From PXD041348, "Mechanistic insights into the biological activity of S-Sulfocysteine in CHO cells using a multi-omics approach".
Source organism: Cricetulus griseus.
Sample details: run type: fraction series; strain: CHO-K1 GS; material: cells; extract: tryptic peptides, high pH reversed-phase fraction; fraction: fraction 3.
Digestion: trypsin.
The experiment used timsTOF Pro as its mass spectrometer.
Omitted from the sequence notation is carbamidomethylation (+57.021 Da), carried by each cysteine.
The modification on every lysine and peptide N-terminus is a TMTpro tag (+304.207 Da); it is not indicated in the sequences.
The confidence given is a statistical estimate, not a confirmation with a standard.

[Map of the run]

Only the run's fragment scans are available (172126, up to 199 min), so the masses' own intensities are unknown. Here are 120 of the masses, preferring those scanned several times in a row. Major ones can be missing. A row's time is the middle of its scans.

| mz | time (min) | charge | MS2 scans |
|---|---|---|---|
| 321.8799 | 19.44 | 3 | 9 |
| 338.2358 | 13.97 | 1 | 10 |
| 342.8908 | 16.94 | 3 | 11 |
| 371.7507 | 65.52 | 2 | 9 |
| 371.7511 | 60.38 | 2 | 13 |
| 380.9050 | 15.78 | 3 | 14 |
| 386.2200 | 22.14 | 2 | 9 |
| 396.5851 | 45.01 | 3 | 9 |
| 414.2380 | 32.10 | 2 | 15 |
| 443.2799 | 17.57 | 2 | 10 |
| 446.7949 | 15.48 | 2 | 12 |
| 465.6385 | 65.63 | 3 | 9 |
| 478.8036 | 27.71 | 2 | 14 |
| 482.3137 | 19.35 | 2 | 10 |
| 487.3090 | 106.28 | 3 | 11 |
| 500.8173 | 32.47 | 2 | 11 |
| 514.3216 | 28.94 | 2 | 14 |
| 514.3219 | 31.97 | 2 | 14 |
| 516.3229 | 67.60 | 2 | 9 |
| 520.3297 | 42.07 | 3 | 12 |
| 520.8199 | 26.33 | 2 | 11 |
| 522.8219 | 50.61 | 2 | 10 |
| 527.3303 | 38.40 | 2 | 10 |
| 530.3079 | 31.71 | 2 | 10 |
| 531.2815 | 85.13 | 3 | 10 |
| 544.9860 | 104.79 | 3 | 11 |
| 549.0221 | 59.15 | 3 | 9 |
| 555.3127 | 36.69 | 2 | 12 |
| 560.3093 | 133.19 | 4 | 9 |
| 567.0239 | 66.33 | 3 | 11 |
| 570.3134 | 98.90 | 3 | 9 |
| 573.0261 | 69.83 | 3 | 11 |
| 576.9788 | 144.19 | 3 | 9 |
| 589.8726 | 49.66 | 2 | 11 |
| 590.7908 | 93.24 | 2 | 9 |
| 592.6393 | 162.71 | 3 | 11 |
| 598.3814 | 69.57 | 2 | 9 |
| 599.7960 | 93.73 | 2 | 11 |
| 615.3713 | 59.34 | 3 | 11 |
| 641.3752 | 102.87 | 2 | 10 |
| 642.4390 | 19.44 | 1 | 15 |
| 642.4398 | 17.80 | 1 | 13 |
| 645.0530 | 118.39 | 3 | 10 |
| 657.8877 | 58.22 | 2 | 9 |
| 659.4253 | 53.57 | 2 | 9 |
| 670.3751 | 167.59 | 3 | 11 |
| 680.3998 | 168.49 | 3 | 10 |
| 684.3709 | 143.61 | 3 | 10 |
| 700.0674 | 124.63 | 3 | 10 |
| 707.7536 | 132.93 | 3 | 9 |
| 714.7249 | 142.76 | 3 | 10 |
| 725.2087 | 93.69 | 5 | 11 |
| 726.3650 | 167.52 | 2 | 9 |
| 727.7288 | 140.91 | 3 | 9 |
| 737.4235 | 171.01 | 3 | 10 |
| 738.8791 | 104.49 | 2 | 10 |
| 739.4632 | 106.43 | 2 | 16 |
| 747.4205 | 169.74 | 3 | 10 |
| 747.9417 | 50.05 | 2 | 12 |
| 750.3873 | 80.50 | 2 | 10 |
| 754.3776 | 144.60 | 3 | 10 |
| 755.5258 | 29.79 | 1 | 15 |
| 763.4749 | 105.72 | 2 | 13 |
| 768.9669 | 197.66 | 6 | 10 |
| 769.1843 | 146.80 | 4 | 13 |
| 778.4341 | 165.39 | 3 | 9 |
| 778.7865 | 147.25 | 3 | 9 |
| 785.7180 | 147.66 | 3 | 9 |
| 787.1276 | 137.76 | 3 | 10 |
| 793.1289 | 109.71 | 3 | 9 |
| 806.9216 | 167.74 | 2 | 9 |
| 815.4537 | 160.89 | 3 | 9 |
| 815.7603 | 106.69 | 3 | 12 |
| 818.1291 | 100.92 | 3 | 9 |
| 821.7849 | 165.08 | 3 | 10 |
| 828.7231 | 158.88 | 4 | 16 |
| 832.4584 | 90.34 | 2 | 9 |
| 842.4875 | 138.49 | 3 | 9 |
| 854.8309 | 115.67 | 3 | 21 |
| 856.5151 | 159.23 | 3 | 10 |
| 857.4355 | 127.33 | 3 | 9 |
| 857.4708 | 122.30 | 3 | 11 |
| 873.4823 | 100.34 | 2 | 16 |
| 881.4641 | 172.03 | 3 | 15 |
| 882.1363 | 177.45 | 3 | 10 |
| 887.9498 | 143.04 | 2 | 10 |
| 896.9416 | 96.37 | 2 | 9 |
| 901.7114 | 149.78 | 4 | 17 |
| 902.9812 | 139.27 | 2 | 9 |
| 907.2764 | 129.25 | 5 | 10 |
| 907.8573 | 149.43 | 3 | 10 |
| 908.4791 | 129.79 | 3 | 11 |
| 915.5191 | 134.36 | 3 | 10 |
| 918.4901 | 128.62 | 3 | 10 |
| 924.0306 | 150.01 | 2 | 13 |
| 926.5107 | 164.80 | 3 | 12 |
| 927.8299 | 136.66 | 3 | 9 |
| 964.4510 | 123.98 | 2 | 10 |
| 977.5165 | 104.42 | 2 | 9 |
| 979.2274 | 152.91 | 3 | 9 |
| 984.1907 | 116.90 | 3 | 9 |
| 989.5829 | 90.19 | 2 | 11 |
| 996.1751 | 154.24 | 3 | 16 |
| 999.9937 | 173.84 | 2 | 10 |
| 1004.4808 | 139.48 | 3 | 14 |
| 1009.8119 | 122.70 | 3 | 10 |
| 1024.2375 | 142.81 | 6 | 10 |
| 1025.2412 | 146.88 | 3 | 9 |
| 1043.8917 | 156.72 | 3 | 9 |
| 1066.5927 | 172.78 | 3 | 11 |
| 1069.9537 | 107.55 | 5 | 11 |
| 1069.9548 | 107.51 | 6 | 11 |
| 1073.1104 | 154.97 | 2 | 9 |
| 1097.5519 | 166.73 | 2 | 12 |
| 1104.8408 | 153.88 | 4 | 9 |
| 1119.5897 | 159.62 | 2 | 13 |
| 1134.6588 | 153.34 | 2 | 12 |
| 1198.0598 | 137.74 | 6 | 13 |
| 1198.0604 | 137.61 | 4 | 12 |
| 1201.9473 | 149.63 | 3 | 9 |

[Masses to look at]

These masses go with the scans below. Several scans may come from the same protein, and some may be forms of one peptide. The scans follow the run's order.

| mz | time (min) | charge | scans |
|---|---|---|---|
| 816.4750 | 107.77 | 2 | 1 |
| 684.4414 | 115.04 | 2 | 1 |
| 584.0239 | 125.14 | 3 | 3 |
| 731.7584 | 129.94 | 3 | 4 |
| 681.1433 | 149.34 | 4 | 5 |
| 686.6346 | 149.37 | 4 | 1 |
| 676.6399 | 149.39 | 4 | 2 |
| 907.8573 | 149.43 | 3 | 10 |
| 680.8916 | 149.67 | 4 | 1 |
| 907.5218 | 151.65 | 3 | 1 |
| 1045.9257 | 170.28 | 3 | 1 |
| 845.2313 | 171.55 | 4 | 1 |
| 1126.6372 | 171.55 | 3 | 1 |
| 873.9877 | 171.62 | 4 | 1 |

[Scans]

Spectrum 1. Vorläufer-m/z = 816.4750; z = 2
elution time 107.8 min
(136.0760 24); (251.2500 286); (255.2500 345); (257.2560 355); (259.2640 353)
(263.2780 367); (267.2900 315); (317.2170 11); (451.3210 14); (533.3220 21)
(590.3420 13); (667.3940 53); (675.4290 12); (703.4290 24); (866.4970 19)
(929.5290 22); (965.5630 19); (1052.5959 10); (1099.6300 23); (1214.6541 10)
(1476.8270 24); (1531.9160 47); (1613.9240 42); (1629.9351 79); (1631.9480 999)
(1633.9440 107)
Candidate peptides:
1. LDGIYVSEK (confidence 90%)
Protein: Large ribosomal subunit protein uL6 (I79_002692, G3GY37)
Fragment annotation:
451.32  y1
667.39  y3
929.53  y5
1099.63  y7
1214.65  y8
533.32  b2
590.34  b3
703.43  b4
866.50  b5
965.56  b6
1052.60  b7
1631.95  precursor
136.08  imm(Y)

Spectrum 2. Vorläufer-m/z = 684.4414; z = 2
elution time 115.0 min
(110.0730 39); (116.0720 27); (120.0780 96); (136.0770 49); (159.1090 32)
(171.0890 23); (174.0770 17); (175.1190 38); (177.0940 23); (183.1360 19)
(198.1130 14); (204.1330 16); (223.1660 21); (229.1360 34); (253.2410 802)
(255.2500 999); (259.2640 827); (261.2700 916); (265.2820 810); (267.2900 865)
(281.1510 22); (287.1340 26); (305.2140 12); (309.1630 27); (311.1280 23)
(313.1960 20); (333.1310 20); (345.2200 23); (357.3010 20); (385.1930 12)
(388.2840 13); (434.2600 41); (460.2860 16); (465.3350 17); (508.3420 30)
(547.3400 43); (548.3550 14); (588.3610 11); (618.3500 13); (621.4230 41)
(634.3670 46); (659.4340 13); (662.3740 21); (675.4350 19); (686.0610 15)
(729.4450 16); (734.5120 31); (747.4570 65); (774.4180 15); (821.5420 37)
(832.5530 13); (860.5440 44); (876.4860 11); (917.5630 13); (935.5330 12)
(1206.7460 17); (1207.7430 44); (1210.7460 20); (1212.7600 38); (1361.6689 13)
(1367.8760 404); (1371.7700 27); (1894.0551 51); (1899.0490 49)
Candidate peptides:
1. ELSLLGK (confidence 80%)
Protein: Large ribosomal subunit protein uL6 (I79_002692, G3GY37), if the peptide is right
Fragment annotation:
508.34  y2
621.42  y3
734.51  y4
821.54  y5
434.26  b1
547.34  b2
634.37  b3
747.46  b4
860.54  b5
917.56  b6
729.45  b4-H2O
675.44  precursor-H2O 2+
1367.88  precursor
305.21  tag ion

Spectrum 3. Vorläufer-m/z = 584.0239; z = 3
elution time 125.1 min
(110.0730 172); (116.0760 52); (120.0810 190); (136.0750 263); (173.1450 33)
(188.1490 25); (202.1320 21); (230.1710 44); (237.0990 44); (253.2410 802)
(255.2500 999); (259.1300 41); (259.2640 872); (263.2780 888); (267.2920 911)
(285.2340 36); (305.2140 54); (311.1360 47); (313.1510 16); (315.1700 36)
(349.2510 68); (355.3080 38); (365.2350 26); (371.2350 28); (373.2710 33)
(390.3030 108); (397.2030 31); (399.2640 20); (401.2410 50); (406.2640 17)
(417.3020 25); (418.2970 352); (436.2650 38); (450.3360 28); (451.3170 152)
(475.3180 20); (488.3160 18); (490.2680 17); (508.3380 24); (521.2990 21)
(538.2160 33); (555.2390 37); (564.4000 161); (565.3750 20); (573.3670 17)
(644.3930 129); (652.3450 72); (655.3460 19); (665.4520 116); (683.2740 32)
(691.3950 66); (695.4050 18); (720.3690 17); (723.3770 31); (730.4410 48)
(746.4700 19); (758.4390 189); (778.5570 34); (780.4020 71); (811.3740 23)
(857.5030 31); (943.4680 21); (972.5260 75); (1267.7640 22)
Candidate peptides:
1. IPENVDITLK (confidence 99%)
Protein: Large ribosomal subunit protein uL6 (I79_002692, G3GY37)
Fragment annotation:
451.32  y1
564.40  y2
665.45  y3
418.30  b1
644.39  b3
758.44  b4
857.50  b5
972.53  b6
390.30  a1
730.44  a4
305.21  tag ion

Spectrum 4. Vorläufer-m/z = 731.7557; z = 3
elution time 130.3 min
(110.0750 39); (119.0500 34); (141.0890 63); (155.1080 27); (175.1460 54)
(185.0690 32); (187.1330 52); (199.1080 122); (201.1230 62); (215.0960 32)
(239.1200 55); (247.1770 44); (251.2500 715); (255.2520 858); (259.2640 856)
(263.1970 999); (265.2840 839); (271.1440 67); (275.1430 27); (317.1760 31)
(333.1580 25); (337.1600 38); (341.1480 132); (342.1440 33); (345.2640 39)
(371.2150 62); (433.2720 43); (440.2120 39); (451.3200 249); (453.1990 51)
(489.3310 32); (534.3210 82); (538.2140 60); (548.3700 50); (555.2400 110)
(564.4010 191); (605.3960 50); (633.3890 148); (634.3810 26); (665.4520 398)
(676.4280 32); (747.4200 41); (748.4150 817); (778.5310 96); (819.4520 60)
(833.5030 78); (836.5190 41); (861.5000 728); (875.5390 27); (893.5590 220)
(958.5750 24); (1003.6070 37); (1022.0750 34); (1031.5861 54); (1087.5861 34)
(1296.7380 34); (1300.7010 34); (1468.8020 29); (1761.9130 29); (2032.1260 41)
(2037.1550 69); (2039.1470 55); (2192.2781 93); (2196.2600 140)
Compared with scan 3, this peptide measures about 443.20 Da heavier. Shared peaks include that scan's y1, y2 and y3. Shifted by that mass: that scan's b1 to 861.50 (b5 here), b3 to 1087.59 (b7 here), b5 to 1300.70 (b9 here).
Candidate peptides:
1. QTVDIPENVDITLK (confidence 99%)
Protein: Large ribosomal subunit protein uL6 (I79_002692, G3GY37)
Fragment annotation:
451.32  y1
564.40  y2
665.45  y3
778.53  y4
893.56  y5
433.27  b1
534.32  b2
633.39  b3
748.42  b4
861.50  b5
1087.59  b7
1300.70  b9
875.54  y5-H2O
605.40  a3
833.50  a5
440.21  internal PENV
555.24  internal PENVD

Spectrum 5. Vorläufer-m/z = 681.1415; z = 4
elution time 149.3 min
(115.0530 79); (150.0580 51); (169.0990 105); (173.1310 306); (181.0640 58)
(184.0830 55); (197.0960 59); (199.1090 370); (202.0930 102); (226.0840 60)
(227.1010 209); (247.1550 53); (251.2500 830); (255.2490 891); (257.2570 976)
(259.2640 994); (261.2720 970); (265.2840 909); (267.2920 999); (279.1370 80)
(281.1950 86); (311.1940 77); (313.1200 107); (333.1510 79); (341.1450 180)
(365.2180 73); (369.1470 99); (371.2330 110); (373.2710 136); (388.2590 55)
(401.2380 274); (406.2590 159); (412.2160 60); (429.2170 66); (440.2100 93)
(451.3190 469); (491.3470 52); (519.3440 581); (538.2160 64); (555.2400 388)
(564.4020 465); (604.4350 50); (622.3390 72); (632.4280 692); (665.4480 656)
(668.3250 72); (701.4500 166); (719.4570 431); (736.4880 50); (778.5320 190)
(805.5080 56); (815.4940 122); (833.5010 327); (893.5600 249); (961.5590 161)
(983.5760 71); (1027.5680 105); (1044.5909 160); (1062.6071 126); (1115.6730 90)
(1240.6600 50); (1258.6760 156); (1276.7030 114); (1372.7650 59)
Relative to scan 4, the neutral mass is about 528.29 Da heavier. Shared peaks include scan 4's y1, y2, y3, y4 and y5. Moved by the same mass: that scan's b1 to 961.56 (b6 here), b2 to 1062.61 (b7 here), b4 to 1276.70 (b9 here).
Candidate peptides:
1. TILSNQTVDIPENVDITLK (confidence 99%)
Protein: Large ribosomal subunit protein uL6 (I79_002692, G3GY37)
Fragment annotation:
451.32  y1
564.40  y2
665.45  y3
778.53  y4
893.56  y5
406.26  b1
519.34  b2
632.43  b3
719.46  b4
833.50  b5
961.56  b6
1062.61  b7
1276.70  b9
701.45  b4-H2O
815.49  b5-H2O
1044.59  b7-H2O
1372.77  b10-NH3
491.35  a2
604.44  a3
805.51  a5
341.15  internal PEN
440.21  internal PENV
555.24  internal PENVD
668.33  internal PENVDI

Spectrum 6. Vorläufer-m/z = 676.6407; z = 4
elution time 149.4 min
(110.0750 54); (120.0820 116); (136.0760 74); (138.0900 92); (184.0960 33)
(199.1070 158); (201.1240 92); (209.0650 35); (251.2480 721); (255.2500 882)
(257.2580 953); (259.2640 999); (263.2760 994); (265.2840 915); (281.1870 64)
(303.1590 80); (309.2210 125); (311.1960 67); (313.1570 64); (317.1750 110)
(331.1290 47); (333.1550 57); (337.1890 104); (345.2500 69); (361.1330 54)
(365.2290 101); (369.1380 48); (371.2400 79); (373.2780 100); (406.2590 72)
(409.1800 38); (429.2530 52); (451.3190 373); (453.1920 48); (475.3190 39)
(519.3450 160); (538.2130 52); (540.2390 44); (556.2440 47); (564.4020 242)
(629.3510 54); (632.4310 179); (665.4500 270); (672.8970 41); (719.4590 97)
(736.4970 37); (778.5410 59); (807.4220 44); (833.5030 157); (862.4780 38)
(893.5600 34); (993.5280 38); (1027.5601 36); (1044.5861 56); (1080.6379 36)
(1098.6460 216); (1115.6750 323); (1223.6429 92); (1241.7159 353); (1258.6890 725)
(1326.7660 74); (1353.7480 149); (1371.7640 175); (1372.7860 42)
Compared with scan 5, the neutral mass is about 18.00 Da lighter. Shared peaks include scan 5's b3, b4, b5, y1, y2, y3, y4 and y5. Shifted by that mass: scan 5's b9 to 1258.69.
Candidate peptides:
1. TILSNQT[Dehydrated]VDIPENVDITLK (confidence 70%)
2. TILSNQTVD[Dehydrated]IPENVDITLK (confidence 15%)
Positional isomers that this scan does not fully resolve.
Protein: Large ribosomal subunit protein uL6 (I79_002692, G3GY37)
Fragment annotation (best match):
451.32  y1
564.40  y2
665.45  y3
778.54  y4
893.56  y5
406.26  b1
519.35  b2
632.43  b3
719.46  b4
833.50  b5
1258.69  b9
1371.76  b10

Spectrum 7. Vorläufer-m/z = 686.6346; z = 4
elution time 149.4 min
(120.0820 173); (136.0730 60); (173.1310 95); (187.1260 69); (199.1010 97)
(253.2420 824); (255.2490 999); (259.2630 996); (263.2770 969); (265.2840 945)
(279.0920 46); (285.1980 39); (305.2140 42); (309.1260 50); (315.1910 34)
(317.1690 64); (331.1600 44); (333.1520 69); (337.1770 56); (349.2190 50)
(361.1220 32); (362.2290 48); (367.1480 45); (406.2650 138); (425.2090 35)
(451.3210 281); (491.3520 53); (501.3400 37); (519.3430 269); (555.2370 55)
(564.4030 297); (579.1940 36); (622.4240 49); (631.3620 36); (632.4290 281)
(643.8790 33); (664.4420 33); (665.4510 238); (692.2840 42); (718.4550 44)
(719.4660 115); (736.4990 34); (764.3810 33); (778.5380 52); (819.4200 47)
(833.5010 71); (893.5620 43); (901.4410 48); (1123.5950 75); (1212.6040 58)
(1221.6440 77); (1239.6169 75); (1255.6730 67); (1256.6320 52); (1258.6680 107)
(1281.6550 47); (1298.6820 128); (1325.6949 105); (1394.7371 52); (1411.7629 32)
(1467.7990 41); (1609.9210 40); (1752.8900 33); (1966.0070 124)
Against scan 5, the neutral mass is about 21.97 Da heavier. Shared peaks include scan 5's b3, b4, b5, y1, y2, y3, y4 and y5. Shifted by that mass: that scan's b9 to 1298.68.
Candidate peptides:
1. TILSNQTVDIPENVDITLK, carrying a sodium ion in place of a proton (+21.982 Da) at an undetermined site (confidence 90%)
Protein: Large ribosomal subunit protein uL6 (I79_002692, G3GY37)
Fragment annotation:
451.32  y1
564.40  y2
665.45  y3
778.54  y4
893.56  y5
406.27  b1
519.34  b2
632.43  b3
719.47  b4
833.50  b5
1298.68  b9
1411.76  b10
1966.01  b15
501.34  b2-H2O
1281.66  b9-NH3
1394.74  b10-NH3
491.35  a2
555.24  internal PENVD
305.21  tag ion

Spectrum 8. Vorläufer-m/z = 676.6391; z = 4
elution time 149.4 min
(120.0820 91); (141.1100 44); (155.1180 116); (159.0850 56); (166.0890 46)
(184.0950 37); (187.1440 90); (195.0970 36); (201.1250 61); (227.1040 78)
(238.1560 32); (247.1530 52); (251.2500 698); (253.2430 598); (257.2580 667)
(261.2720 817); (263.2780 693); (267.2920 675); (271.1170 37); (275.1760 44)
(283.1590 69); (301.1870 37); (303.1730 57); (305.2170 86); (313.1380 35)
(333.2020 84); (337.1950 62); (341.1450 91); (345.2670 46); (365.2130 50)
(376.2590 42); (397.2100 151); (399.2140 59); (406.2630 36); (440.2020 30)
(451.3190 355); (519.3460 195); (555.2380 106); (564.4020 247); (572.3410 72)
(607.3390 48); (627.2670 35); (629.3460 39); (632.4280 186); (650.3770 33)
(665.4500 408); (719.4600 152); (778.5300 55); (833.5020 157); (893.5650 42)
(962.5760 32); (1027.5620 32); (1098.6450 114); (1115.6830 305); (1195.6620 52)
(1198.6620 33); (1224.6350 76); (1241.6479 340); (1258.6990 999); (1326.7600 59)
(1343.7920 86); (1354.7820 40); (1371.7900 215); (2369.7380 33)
Against scan 5, the neutral mass is about 18.01 Da lighter. Recurring here: that scan's b3, b4, b5, y1, y2, y3, y4 and y5. Moved by the same mass: scan 5's b9 to 1258.70.
Candidate peptides:
1. TILSNQT[Dehydrated]VDIPENVDITLK (confidence 80%)
2. TILSNQTVD[Dehydrated]IPENVDITLK (confidence 5%)
Positional isomers that this scan does not fully resolve.
Protein: Large ribosomal subunit protein uL6 (I79_002692, G3GY37)
Fragment annotation (best match):
451.32  y1
564.40  y2
665.45  y3
778.53  y4
893.57  y5
406.26  b1
519.35  b2
632.43  b3
719.46  b4
833.50  b5
1258.70  b9
1371.79  b10
1027.56  b7-NH3
341.15  internal PEN
555.24  internal PENVD

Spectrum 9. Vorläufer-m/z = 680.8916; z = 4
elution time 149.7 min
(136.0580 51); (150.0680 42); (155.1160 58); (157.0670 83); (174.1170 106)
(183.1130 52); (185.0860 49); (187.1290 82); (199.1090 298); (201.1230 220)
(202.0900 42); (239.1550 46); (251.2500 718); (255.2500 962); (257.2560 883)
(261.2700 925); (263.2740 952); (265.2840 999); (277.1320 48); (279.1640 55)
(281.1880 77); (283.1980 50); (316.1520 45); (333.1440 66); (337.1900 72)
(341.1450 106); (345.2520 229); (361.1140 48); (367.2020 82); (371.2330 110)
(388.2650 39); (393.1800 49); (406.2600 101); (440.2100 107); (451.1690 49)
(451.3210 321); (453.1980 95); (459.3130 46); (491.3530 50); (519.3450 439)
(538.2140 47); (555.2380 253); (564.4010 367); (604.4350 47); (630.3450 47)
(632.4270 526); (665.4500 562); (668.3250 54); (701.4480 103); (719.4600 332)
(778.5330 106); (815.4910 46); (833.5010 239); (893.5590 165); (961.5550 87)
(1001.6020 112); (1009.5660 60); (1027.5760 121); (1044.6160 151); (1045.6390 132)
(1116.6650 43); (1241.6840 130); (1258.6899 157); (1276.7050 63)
Compared with scan 3, the neutral mass is about 970.49 Da heavier. The peaks in common include scan 3's y1, y2 and y3.
Candidate peptides:
1. TILSNQTVNIPENVDITLK (confidence 90%)
Protein: a variant or close relative of Large ribosomal subunit protein uL6 (I79_002692, G3GY37)
Fragment annotation:
451.32  y1
564.40  y2
665.45  y3
778.53  y4
893.56  y5
406.26  b1
519.35  b2
632.43  b3
719.46  b4
833.50  b5
961.56  b6
701.45  b4-H2O
815.49  b5-H2O
1258.69  b9-NH3
491.35  a2
604.44  a3
341.15  internal PEN
440.21  internal PENV
555.24  internal PENVD
668.33  internal PENVDI

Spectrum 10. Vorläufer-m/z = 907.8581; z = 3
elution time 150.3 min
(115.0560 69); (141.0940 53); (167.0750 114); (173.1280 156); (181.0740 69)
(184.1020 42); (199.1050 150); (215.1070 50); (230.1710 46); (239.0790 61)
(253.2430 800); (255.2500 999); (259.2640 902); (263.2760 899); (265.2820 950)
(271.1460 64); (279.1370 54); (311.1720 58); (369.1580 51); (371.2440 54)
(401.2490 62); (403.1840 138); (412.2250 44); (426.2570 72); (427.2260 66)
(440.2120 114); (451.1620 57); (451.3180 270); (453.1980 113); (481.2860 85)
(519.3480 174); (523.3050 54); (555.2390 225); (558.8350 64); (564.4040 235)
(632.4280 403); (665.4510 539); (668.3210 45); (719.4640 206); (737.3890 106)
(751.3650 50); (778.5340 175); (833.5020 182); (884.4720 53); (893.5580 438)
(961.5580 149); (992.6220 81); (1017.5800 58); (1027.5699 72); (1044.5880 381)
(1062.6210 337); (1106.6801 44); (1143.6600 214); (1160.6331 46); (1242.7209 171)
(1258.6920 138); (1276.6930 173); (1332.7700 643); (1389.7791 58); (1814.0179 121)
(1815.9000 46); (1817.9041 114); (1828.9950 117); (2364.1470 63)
Same neutral mass as scan 5, in a different charge state. Recurring here: that scan's b6, b7, b9, y1, y2, y3, y4 and y5.
Candidate peptides:
1. TILSNQTVDIPENVDITLK (confidence 99%)
Protein: Large ribosomal subunit protein uL6 (I79_002692, G3GY37)
Fragment annotation:
451.32  y1
564.40  y2
665.45  y3
778.53  y4
893.56  y5
992.62  y6
1106.68  y7
1332.77  y9
519.35  b2
632.43  b3
719.46  b4
833.50  b5
961.56  b6
1062.62  b7
1276.69  b9
1389.78  b10
1829.00  b14
1044.59  b7-H2O
1143.66  b8-H2O
1258.69  b9-H2O
440.21  internal PENV
555.24  internal PENVD
668.32  internal PENVDI

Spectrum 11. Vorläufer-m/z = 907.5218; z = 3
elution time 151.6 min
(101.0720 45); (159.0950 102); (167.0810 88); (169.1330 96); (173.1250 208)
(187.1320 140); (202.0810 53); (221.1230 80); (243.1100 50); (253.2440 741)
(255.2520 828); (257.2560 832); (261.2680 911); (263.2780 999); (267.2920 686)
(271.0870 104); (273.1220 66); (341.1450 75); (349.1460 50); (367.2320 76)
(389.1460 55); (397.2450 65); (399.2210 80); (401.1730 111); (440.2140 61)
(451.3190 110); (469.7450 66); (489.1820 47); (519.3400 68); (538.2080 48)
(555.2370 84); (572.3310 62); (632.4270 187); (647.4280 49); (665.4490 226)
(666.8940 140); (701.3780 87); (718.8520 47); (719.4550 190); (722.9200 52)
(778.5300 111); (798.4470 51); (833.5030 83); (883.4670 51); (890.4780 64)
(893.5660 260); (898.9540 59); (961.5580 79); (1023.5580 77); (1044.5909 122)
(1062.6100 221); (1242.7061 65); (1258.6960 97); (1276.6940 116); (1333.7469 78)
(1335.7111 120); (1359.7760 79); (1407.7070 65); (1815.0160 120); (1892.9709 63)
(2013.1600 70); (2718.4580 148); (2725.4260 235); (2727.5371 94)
The same neutral mass as scan 9, in a different charge state, but 2 min later. Shared peaks include scan 9's b3, b4, b5, b6, y1, y3, y4 and y5.
Candidate peptides:
1. TILSNQTVNIPENVDITLK (confidence 99%)
Protein: a variant or close relative of Large ribosomal subunit protein uL6 (I79_002692, G3GY37)
Fragment annotation:
451.32  y1
665.45  y3
778.53  y4
893.57  y5
666.89  y9 2+
519.34  b2
632.43  b3
719.46  b4
833.50  b5
961.56  b6
1062.61  b7
1044.59  b7-H2O
1258.70  b9-NH3
101.07  imm(Q)

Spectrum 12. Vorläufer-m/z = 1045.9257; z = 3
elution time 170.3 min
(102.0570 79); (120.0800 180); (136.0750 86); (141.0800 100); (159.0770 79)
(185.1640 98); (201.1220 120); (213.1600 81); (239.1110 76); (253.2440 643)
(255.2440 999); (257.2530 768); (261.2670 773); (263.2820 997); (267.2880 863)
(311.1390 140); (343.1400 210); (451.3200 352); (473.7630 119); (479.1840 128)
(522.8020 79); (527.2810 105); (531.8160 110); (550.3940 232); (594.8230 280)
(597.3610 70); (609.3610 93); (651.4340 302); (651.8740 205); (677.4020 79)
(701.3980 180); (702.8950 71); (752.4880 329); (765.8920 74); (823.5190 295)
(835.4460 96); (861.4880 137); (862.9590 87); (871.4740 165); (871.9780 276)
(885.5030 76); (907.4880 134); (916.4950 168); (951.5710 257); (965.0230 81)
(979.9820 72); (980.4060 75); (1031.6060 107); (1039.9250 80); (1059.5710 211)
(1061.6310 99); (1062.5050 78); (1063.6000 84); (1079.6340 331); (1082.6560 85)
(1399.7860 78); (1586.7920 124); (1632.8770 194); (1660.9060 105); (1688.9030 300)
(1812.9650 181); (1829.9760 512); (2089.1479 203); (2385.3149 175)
Candidate peptides:
1. ILEGNDIELVSNSAALIQQATTVK (confidence 90%)
Protein: Large ribosomal subunit protein uL6 (I79_002692, G3GY37)
Fragment annotation:
451.32  y1
550.39  y2
651.43  y3
752.49  y4
823.52  y5
951.57  y6
1079.63  y7
1688.90  b13
1061.63  y7-H2O
531.82  y7-NH3 2+
1812.97  b15-H2O
1660.91  a13
1039.93  precursor-H2O 3+

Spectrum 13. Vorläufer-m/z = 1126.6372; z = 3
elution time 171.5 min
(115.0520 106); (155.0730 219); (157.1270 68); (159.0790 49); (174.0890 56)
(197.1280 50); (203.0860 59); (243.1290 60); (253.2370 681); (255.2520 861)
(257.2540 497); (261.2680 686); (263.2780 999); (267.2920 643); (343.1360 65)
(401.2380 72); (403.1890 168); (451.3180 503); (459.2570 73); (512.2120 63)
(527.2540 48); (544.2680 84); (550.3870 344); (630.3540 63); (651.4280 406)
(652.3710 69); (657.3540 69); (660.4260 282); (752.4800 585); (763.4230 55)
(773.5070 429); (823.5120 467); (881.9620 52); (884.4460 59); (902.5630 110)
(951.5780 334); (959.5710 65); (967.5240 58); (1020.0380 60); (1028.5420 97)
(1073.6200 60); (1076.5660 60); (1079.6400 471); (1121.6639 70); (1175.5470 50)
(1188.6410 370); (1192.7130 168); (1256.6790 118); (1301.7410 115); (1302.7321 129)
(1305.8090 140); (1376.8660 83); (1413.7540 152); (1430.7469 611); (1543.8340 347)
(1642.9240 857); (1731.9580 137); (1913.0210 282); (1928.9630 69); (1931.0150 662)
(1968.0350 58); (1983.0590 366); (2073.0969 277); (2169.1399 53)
Compared with scan 12, the neutral mass is about 242.13 Da heavier. The peaks in common include that scan's y1, y2, y3, y4, y5, y6 and y7. Shifted by that mass: scan 12's b13 to 1931.02 (b15 here).
Candidate peptides:
1. ELILEGNDIELVSNSAALIQQATTVK (confidence 99%)
Protein: Large ribosomal subunit protein uL6 (I79_002692, G3GY37)
Fragment annotation:
451.32  y1
550.39  y2
651.43  y3
752.48  y4
823.51  y5
951.58  y6
1079.64  y7
1192.71  y8
1305.81  y9
1376.87  y10
660.43  b3
773.51  b4
902.56  b5
959.57  b6
1073.62  b7
1188.64  b8
1301.74  b9
1430.75  b10
1543.83  b11
1642.92  b12
1931.02  b15
2073.10  b17
1413.75  b10-NH3
1913.02  b15-H2O
2169.14  b18-NH3

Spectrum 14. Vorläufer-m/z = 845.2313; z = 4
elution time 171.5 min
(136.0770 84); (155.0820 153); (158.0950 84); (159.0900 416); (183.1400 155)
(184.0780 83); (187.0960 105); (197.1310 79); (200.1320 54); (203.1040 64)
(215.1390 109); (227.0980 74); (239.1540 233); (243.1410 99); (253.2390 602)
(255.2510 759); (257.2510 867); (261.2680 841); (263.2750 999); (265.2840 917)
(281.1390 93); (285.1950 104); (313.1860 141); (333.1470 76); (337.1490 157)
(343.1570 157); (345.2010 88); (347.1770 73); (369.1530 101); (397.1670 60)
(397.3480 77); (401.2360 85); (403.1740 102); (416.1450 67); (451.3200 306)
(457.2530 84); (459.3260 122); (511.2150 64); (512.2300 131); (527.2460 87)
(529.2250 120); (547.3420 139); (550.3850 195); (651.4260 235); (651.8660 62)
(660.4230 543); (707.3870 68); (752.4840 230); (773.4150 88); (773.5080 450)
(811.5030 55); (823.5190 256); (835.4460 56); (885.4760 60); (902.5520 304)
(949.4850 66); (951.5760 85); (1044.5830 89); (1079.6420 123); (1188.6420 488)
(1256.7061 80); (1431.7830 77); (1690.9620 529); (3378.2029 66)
Same neutral mass as scan 13, in a different charge state and at about the same time. Recurring here: scan 13's b5, b8, y1, y2, y4, y5, y6 and y7.
Candidate peptides:
1. ELILEGNDIELVSNSAALIQQATTVK (confidence 90%)
Protein: Large ribosomal subunit protein uL6 (I79_002692, G3GY37)
Fragment annotation:
451.32  y1
550.39  y2
752.48  y4
823.52  y5
951.58  y6
1079.64  y7
547.34  b2
660.42  b3
773.51  b4
902.55  b5
1188.64  b8

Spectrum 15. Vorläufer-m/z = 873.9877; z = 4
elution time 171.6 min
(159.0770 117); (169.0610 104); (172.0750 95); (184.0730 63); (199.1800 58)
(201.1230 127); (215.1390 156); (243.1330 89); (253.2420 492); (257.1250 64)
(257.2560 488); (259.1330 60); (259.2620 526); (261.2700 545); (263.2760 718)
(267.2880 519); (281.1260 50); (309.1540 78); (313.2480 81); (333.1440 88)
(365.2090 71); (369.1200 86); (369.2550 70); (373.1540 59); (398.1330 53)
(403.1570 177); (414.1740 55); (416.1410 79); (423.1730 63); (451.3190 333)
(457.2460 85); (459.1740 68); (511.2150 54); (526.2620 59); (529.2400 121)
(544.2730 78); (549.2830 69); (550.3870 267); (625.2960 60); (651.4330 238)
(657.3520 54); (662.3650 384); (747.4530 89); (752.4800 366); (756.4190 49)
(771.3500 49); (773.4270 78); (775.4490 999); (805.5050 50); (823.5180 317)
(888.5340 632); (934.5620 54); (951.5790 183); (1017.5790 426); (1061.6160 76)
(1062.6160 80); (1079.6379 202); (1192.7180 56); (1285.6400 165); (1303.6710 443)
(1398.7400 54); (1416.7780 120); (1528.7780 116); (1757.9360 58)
Relative to scan 14, this peptide measures about 115.03 Da heavier. Recurring here: that scan's y1, y2, y4, y5, y6 and y7. Moved by the same mass: scan 14's b2 to 662.37 (b3 here), b3 to 775.45 (b4 here), b4 to 888.53 (b5 here), b5 to 1017.58 (b6 here), b8 to 1303.67 (b9 here).
Candidate peptides:
1. DELILEGNDIELVSNSAALIQQATTVK (confidence 99%)
Protein: Large ribosomal subunit protein uL6 (I79_002692, G3GY37)
Fragment annotation:
451.32  y1
550.39  y2
651.43  y3
752.48  y4
823.52  y5
951.58  y6
1079.64  y7
1192.72  y8
549.28  b2
662.37  b3
775.45  b4
888.53  b5
1017.58  b6
1303.67  b9
1757.94  b13
805.51  y5-H2O
934.56  y6-NH3
1061.62  y7-H2O
1062.62  y7-NH3
1285.64  b9-H2O
1398.74  b10-H2O
1528.78  b11-NH3
747.45  a4
159.08  internal SA
201.12  internal TV
215.14  internal EL-CO
243.13  internal EL
257.13  internal QQ
416.14  internal EGND

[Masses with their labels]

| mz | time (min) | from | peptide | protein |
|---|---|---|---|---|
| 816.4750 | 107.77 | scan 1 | LDGIYVSEK | Large ribosomal subunit protein uL6 (G3GY37) |
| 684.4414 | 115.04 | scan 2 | ELSLLGK (uncertain) | Large ribosomal subunit protein uL6 (G3GY37), if the peptide is right |
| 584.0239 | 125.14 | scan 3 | IPENVDITLK | Large ribosomal subunit protein uL6 (G3GY37) |
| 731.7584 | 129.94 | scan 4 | QTVDIPENVDITLK | Large ribosomal subunit protein uL6 (G3GY37) |
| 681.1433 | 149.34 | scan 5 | TILSNQTVDIPENVDITLK | Large ribosomal subunit protein uL6 (G3GY37) |
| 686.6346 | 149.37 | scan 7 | TILSNQTVDIPENVDITLK with a sodium ion in place of a proton (+21.982 Da); the site is not settled | Large ribosomal subunit protein uL6 (G3GY37) |
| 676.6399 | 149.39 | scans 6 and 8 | TILSNQT[Dehydrated]VDIPENVDITLK (site uncertain) | Large ribosomal subunit protein uL6 (G3GY37) |
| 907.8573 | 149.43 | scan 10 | TILSNQTVDIPENVDITLK | Large ribosomal subunit protein uL6 (G3GY37) |
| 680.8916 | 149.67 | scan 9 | TILSNQTVNIPENVDITLK | a variant or close relative of Large ribosomal subunit protein uL6 (G3GY37) |
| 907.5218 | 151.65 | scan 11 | TILSNQTVNIPENVDITLK | a variant or close relative of Large ribosomal subunit protein uL6 (G3GY37) |
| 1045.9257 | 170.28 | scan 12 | ILEGNDIELVSNSAALIQQATTVK | Large ribosomal subunit protein uL6 (G3GY37) |
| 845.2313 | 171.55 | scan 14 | ELILEGNDIELVSNSAALIQQATTVK | Large ribosomal subunit protein uL6 (G3GY37) |
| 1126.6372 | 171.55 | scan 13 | ELILEGNDIELVSNSAALIQQATTVK | Large ribosomal subunit protein uL6 (G3GY37) |
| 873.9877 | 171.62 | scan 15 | DELILEGNDIELVSNSAALIQQATTVK | Large ribosomal subunit protein uL6 (G3GY37) |

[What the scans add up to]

- Scans 1, 3, 4, 5, 6, 7, 8, 9, 10, 11, 12, 13, 14 and 15: 8 peptides of Large ribosomal subunit protein uL6 (I79_002692, G3GY37) or of its close relatives. Scan 2 may belong here too.